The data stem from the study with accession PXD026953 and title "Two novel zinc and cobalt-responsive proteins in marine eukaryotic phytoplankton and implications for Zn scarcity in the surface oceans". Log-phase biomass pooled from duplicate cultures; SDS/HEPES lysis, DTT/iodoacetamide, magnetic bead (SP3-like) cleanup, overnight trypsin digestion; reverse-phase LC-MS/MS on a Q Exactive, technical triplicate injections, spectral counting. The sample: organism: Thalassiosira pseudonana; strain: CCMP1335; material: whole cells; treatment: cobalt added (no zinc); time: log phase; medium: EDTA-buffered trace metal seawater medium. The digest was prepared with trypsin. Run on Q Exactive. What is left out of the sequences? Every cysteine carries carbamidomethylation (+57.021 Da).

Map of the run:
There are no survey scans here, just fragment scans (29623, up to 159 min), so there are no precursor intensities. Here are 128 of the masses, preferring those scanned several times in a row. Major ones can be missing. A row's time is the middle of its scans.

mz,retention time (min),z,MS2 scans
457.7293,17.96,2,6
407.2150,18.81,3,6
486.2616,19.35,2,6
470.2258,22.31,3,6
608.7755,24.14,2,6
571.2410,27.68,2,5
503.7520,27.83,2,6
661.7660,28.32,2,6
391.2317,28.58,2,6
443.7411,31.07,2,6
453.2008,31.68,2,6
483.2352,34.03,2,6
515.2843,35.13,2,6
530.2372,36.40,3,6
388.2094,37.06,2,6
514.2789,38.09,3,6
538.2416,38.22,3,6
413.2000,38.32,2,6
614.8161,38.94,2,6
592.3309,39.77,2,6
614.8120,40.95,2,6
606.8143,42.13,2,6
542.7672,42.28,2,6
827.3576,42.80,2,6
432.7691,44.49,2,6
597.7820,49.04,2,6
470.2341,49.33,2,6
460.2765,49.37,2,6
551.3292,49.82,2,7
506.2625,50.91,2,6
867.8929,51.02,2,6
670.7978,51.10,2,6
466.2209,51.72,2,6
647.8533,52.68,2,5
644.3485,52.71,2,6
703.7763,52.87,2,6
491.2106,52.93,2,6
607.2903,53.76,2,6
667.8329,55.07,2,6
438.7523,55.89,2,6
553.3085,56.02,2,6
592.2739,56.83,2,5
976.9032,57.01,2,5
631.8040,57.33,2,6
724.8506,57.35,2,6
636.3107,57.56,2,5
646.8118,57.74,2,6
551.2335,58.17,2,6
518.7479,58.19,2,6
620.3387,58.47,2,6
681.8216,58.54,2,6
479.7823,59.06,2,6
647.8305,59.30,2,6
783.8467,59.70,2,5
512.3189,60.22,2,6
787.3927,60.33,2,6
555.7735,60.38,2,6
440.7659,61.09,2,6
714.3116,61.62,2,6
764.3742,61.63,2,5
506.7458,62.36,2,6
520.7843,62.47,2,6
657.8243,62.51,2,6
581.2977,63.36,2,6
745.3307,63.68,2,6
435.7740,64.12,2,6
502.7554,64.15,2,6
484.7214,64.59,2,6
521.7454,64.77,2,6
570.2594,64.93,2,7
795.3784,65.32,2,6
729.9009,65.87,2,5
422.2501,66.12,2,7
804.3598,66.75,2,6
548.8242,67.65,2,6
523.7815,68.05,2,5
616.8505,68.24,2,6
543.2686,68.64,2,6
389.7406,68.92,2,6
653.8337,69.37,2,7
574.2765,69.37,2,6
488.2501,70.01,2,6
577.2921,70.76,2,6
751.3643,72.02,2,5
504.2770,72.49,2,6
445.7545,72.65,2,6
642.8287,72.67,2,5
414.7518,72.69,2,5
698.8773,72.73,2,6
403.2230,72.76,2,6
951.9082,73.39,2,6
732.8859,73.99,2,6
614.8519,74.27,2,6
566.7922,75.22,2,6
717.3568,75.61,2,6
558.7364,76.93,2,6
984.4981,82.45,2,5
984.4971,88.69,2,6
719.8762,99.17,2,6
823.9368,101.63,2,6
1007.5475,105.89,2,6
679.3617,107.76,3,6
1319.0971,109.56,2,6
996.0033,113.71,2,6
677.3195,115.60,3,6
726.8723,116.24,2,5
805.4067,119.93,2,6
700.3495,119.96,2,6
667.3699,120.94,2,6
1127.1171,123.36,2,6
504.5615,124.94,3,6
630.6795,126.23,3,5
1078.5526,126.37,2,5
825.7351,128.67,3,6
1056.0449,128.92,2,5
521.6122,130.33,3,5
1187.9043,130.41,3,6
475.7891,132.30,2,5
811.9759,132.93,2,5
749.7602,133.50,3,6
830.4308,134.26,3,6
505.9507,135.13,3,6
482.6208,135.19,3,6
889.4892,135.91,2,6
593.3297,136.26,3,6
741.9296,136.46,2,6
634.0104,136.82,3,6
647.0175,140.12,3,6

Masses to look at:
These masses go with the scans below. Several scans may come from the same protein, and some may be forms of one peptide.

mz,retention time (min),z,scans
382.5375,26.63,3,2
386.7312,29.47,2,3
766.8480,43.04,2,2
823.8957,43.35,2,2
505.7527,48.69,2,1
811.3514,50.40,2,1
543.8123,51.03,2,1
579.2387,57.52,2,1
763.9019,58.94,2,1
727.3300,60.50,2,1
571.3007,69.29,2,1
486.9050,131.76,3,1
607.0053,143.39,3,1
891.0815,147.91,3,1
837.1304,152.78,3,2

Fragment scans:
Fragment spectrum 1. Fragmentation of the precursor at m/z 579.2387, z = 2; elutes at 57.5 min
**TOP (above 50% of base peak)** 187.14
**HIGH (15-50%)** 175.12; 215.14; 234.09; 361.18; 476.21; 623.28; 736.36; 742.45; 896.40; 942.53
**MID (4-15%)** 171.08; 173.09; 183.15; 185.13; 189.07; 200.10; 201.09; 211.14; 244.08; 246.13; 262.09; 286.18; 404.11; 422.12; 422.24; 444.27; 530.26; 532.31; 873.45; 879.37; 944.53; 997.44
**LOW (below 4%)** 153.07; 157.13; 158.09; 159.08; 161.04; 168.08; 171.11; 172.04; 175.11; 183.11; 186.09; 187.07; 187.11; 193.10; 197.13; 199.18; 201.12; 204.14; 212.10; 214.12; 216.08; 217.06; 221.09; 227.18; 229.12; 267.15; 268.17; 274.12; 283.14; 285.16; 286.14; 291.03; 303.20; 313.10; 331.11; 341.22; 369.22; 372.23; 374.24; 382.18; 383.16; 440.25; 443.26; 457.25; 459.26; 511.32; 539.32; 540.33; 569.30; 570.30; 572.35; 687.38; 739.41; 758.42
Best hit: CTCLFDADR (confident)
Protein: Uncharacterized protein (THAPSDRAFT_1896, B8BS85, Thalassiosira pseudonana)
Fragment assignments: 158.09 -> y1-NH3, 175.12 -> y1, 234.09 -> a2, 244.08 -> b2-H2O, 262.09 -> b2, 361.18 -> y3, 404.11 -> b3-H2O, 422.12 -> b3, 476.21 -> y4, 623.28 -> y5, 736.36 -> y6, 879.37 -> y7-NH3, 896.40 -> y7, 997.44 -> y8

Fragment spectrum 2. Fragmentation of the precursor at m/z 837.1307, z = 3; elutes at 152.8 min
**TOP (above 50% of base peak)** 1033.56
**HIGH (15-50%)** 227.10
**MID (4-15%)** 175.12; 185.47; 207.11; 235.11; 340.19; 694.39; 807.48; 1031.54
Best hit: YALEDILNVFAIIPEIAATIYR picked at isotope +1 (fairly confident)
Protein: Citrate synthase (CSN1, B8CEG2, Thalassiosira pseudonana)
Fragment assignments: 175.12 -> y1, 207.11 -> a2, 227.10 -> internal PE, 235.11 -> b2, 340.19 -> internal IPE, 694.39 -> y6, 807.48 -> y7, 1031.54 -> b9, 1033.56 -> y9

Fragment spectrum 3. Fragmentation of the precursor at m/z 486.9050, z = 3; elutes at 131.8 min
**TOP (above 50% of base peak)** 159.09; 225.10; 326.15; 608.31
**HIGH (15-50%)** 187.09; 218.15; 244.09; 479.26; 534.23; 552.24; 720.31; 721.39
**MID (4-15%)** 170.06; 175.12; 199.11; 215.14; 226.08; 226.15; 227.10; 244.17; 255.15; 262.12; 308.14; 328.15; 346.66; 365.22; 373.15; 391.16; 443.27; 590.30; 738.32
Best hit: SHTPEWLENFAK (confident)
Protein: Citrate synthase (CSN1, B8CEG2, Thalassiosira pseudonana)
Fragment assignments: 159.09 -> Imm-W, 199.11 -> internal TP, 218.15 -> y2, 225.10 -> b2, 226.08 -> internal EN-H2O, 227.10 -> internal PE, 244.09 -> internal EN, 262.12 -> internal NF, 308.14 -> b3-H2O, 326.15 -> b3, 328.15 -> internal TPE, 365.22 -> y3, 373.15 -> internal ENF-H2O, 391.16 -> internal ENF, 479.26 -> y4, 534.23 -> b5-H2O, 552.24 -> b5, 590.30 -> y5-H2O, 608.31 -> y5, 720.31 -> b6-H2O, 721.39 -> y6, 738.32 -> b6

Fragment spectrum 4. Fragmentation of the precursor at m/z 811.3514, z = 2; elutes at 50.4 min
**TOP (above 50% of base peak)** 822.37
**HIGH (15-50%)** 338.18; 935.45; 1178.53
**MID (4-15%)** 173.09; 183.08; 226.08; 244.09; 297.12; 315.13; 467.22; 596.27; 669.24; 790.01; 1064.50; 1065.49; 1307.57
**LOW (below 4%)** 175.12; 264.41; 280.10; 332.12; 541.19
Best hit: EANENELPEEEYR (confident)
Protein: Uncharacterized protein (THAPSDRAFT_25234, B8CE05, Thalassiosira pseudonana)
Fragment assignments: 173.09 -> a2, 175.12 -> y1, 183.08 -> b2-H2O, 226.08 -> internal NE-H2O, 244.09 -> internal NE, 297.12 -> b3-H2O, 315.13 -> b3, 338.18 -> y2, 467.22 -> y3, 541.19 -> b5-NH3, 596.27 -> y4, 669.24 -> b6-H2O, 822.37 -> y6, 935.45 -> y7, 1064.50 -> y8, 1178.53 -> y9, 1307.57 -> y10

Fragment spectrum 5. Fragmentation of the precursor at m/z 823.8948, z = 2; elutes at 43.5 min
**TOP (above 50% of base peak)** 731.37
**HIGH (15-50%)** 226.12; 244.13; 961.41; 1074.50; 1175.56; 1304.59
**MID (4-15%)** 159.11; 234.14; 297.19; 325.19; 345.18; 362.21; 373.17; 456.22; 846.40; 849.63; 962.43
Best hit: VGSVETLDDPNSAQSK (confident)
Protein: L domain-like protein (THAPS_263081, B5YMD2, Thalassiosira pseudonana)
Fragment assignments: 226.12 -> b3-H2O, 234.14 -> y2, 244.13 -> b3, 325.19 -> b4-H2O, 345.18 -> y3-NH3, 362.21 -> y3, 373.17 -> internal GSVE, 731.37 -> y7, 846.40 -> y8, 961.41 -> y9, 1074.50 -> y10, 1175.56 -> y11, 1304.59 -> y12

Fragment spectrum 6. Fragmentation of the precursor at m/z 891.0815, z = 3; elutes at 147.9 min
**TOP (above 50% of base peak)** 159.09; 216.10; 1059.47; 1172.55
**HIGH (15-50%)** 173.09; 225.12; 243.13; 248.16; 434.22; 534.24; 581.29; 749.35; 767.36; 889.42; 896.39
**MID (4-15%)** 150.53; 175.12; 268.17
Best hit: TNFSTALTSFENWLYEEGFDATK (fairly confident)
Protein: Heat shock protein belonging to the HSP70 family (HSP70_1, B8BQL0, Thalassiosira pseudonana)
Fragment assignments: 159.09 -> Imm-W, 173.09 -> internal TA, 216.10 -> b2, 248.16 -> y2, 434.22 -> y4, 581.29 -> y5, 749.35 -> y7-H2O, 767.36 -> y7, 896.39 -> y8, 1059.47 -> y9, 1172.55 -> y10

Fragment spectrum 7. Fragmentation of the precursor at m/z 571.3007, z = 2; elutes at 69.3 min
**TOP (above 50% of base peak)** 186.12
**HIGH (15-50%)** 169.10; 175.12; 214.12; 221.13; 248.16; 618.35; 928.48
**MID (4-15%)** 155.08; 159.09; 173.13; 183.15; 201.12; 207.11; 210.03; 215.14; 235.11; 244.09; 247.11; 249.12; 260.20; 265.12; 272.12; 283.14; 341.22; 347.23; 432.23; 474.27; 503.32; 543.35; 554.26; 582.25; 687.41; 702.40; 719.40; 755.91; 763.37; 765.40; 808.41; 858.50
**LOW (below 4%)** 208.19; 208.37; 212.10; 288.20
Best hit: NVYFDGVVTK (confident)
Protein: Citrate synthase (CSN1, B8CEG2, Thalassiosira pseudonana)
Fragment assignments: 173.13 -> internal VT-CO, 186.12 -> a2, 201.12 -> internal VT, 214.12 -> b2, 248.16 -> y2, 272.12 -> internal DGV, 347.23 -> y3, 503.32 -> y5, 618.35 -> y6, 928.48 -> y8

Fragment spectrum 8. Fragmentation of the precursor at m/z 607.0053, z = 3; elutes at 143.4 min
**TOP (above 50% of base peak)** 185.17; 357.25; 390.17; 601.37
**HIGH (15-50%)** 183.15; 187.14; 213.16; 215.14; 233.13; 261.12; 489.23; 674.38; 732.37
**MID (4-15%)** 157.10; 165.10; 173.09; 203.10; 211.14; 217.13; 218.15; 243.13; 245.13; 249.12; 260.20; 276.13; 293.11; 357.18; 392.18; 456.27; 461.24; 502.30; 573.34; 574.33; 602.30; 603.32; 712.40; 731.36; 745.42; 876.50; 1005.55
Best hit: VLPYEVIEFQPFPIK (fairly confident)
Protein: Heat shock protein belonging to the HSP70 family (HSP70_1, B8BQL0, Thalassiosira pseudonana)
Fragment assignments: 185.17 -> a2, 213.16 -> b2, 260.20 -> y2, 357.25 -> y3, 390.17 -> internal PYE, 392.18 -> internal YEV, 489.23 -> internal PYEV, 601.37 -> y5, 712.40 -> y6-NH3, 731.36 -> internal PYEVIE, 876.50 -> y7, 1005.55 -> y8

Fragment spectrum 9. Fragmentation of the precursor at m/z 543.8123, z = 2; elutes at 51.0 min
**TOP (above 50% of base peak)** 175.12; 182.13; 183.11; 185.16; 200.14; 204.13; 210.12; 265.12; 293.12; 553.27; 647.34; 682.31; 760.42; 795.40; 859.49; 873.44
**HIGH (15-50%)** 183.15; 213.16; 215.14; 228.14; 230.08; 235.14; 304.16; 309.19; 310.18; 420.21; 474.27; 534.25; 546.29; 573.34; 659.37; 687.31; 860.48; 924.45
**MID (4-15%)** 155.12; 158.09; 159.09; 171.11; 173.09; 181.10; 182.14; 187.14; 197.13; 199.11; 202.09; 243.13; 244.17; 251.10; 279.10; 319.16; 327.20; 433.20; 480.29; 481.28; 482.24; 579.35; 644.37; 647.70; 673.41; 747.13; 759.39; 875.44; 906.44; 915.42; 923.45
Best hit: QVVILNTDGK (confident)
Protein: Vacuolar protein 14 C-terminal Fig4-binding domain-containing protein (THAPSDRAFT_21114, B8BTE1, Thalassiosira pseudonana)
Fragment assignments: 200.14 -> a2, 204.13 -> y2, 210.12 -> b2-H2O, 228.14 -> b2, 309.19 -> b3-H2O, 310.18 -> b3-NH3, 319.16 -> y3, 327.20 -> b3, 420.21 -> y4, 534.25 -> y5, 647.34 -> y6, 760.42 -> y7, 859.49 -> y8

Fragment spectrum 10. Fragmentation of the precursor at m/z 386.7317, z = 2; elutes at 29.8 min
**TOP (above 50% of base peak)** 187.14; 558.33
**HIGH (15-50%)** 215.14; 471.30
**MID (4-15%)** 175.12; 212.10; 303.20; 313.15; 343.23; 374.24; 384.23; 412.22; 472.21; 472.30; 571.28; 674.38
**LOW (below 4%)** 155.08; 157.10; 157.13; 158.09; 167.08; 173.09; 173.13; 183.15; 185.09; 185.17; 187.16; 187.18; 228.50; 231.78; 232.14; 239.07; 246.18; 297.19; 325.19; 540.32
Best hit: TLSPAGVK (confident)
Protein: Heat shock protein belonging to the HSP70 family (HSP70_1, B8BQL0, Thalassiosira pseudonana)
Fragment assignments: 157.10 -> internal GV, 167.08 -> internal SP-H2O, 185.09 -> internal SP, 187.14 -> a2, 215.14 -> b2, 246.18 -> y2, 303.20 -> y3, 313.15 -> internal SPAG, 325.19 -> internal PAGV, 374.24 -> y4, 471.30 -> y5, 540.32 -> y6-H2O, 558.33 -> y6

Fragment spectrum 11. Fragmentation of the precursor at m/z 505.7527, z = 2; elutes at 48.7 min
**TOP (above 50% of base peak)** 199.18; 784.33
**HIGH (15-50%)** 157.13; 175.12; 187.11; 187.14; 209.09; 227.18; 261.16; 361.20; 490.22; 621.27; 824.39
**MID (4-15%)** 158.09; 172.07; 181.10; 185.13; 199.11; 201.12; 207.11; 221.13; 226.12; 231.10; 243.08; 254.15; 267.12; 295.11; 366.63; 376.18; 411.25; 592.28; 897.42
Best hit: ILYMNDNK (confident)
Protein: L domain-like protein (THAPS_263081, B5YMD2, Thalassiosira pseudonana)
Fragment assignments: 199.18 -> a2, 227.18 -> b2, 261.16 -> y2, 267.12 -> internal YM-CO, 295.11 -> internal YM, 376.18 -> y3, 490.22 -> y4, 621.27 -> y5, 784.33 -> y6, 897.42 -> y7

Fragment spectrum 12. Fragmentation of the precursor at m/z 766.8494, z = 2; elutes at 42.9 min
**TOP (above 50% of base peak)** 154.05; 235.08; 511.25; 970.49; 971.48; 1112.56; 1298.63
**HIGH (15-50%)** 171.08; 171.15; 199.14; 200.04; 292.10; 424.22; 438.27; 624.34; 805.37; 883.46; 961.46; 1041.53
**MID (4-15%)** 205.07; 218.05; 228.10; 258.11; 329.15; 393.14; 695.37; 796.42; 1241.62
Best hit: SM[+15.9949]GEAASSTALSNYK (confident)
Protein: Heat shock protein belonging to the HSP70 family (HSP70_1, B8BQL0, Thalassiosira pseudonana)
Fragment assignments: 171.08 -> b2-CH4SO, 205.07 -> internal M[+15.9949]G, 228.10 -> b3-CH4SO, 235.08 -> b2, 258.11 -> internal GEA, 292.10 -> b3, 329.15 -> internal GEAA, 424.22 -> y3, 511.25 -> y4, 624.34 -> y5, 695.37 -> y6, 796.42 -> y7, 883.46 -> y8, 970.49 -> y9, 1041.53 -> y10, 1112.56 -> y11, 1241.62 -> y12, 1298.63 -> y13

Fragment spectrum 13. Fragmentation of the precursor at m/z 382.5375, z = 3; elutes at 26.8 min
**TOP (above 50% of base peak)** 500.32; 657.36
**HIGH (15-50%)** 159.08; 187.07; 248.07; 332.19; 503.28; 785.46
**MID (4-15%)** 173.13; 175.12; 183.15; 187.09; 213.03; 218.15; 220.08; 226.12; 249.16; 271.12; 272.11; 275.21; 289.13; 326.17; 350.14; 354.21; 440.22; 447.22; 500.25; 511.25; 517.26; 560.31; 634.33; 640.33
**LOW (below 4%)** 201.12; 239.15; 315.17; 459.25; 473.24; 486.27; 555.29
Best hit: LSCKPLDNAK (confident)
Protein: Heat shock protein belonging to the HSP70 family (HSP70_1, B8BQL0, Thalassiosira pseudonana)
Fragment assignments: 173.13 -> a2, 201.12 -> b2, 218.15 -> y2, 315.17 -> y3-NH3, 326.17 -> internal PLD, 332.19 -> y3, 440.22 -> internal PLDN, 447.22 -> y4, 473.24 -> y8²⁺, 500.25 -> b9²⁺, 511.25 -> internal PLDNA, 560.31 -> y5, 640.33 -> y6-NH3, 657.36 -> y6, 785.46 -> y7

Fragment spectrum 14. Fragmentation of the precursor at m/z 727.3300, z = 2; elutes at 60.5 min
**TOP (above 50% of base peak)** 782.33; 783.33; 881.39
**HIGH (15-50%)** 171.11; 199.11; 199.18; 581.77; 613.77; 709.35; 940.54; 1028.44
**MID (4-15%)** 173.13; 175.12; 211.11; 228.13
Best hit: LNPTM[+15.9949]VGFDQCR (fairly confident)
Protein: Heat shock protein belonging to the HSP70 family (HSP70_1, B8BQL0, Thalassiosira pseudonana)
Fragment assignments: 171.11 -> internal PT-CO, 175.12 -> y1, 199.11 -> internal PT, 211.11 -> b2-NH3, 228.13 -> b2, 581.77 -> y10-CH4SO²⁺, 613.77 -> y10²⁺, 782.33 -> y6, 881.39 -> y7, 1028.44 -> y8

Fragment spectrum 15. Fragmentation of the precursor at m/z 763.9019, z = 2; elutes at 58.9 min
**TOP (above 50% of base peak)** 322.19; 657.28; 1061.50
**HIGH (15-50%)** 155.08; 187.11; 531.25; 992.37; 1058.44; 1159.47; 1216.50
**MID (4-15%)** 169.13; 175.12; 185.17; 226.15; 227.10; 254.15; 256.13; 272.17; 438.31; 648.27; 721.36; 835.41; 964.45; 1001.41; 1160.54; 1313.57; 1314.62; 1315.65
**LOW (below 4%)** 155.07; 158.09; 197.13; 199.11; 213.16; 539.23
Best hit: LVGPVPENYGQTPR (confident)
Protein: L domain-like protein (THAPS_263081, B5YMD2, Thalassiosira pseudonana)
Fragment assignments: 158.09 -> y1-NH3, 175.12 -> y1, 185.17 -> a2, 213.16 -> b2, 254.15 -> internal VGP, 272.17 -> y2, 531.25 -> y9²⁺, 721.36 -> y6, 835.41 -> y7, 964.45 -> y8, 1061.50 -> y9

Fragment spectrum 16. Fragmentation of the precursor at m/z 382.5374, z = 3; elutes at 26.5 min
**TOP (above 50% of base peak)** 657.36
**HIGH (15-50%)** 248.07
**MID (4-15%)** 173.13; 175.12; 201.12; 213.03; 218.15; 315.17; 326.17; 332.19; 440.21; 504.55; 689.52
Same precursor as scan 13 and at about the same time. The peaks in common include scan 13's b2, y2, y3 and y6.
Best hit: LSCKPLDNAK (fairly confident)
Protein: Heat shock protein belonging to the HSP70 family (HSP70_1, B8BQL0, Thalassiosira pseudonana)
Fragment assignments: 173.13 -> a2, 201.12 -> b2, 218.15 -> y2, 248.07 -> internal SC, 315.17 -> y3-NH3, 326.17 -> internal PLD, 332.19 -> y3, 440.21 -> internal PLDN, 657.36 -> y6

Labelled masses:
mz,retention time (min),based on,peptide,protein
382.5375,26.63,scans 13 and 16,LSCKPLDNAK,Heat shock protein belonging to the HSP70 family (B8BQL0)
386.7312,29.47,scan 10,TLSPAGVK,Heat shock protein belonging to the HSP70 family (B8BQL0)
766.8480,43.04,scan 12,SM[+15.9949]GEAASSTALSNYK,Heat shock protein belonging to the HSP70 family (B8BQL0)
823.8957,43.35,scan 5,VGSVETLDDPNSAQSK,L domain-like protein (B5YMD2)
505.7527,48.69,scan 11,ILYMNDNK,L domain-like protein (B5YMD2)
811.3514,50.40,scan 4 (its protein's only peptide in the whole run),EANENELPEEEYR,Uncharacterized protein (B8CE05) (rests on one peptide)
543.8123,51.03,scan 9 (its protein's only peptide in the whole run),QVVILNTDGK,Vacuolar protein 14 C-terminal Fig4-binding domain-containing protein (B8BTE1) (rests on one peptide)
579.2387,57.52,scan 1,CTCLFDADR,Uncharacterized protein (B8BS85)
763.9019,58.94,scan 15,LVGPVPENYGQTPR,L domain-like protein (B5YMD2)
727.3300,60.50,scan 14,LNPTM[+15.9949]VGFDQCR,Heat shock protein belonging to the HSP70 family (B8BQL0)
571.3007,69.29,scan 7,NVYFDGVVTK,CSN1
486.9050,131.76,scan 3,SHTPEWLENFAK,CSN1
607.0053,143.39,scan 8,VLPYEVIEFQPFPIK,Heat shock protein belonging to the HSP70 family (B8BQL0)
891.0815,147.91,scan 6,TNFSTALTSFENWLYEEGFDATK,Heat shock protein belonging to the HSP70 family (B8BQL0)
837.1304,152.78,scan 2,YALEDILNVFAIIPEIAATIYR picked at isotope +1,CSN1

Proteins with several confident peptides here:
- Scans 2, 3 and 7: 3 peptides of Citrate synthase (CSN1, B8CEG2, Thalassiosira pseudonana). These scans cover residues 202-233 and 457-468 of its 473 residues.
- Scans 5, 11 and 15: 3 peptides of L domain-like protein (THAPS_263081, B5YMD2, Thalassiosira pseudonana). These scans cover residues 49-64 and 430-451 of its 566 residues.
- Scans 6, 8, 10, 12, 13, 14 and 16: 6 peptides of Heat shock protein belonging to the HSP70 family (HSP70_1, B8BQL0, Thalassiosira pseudonana). These scans cover residues 34-60, 271-280, 295-302, 416-430 and 640-662 of its 821 residues.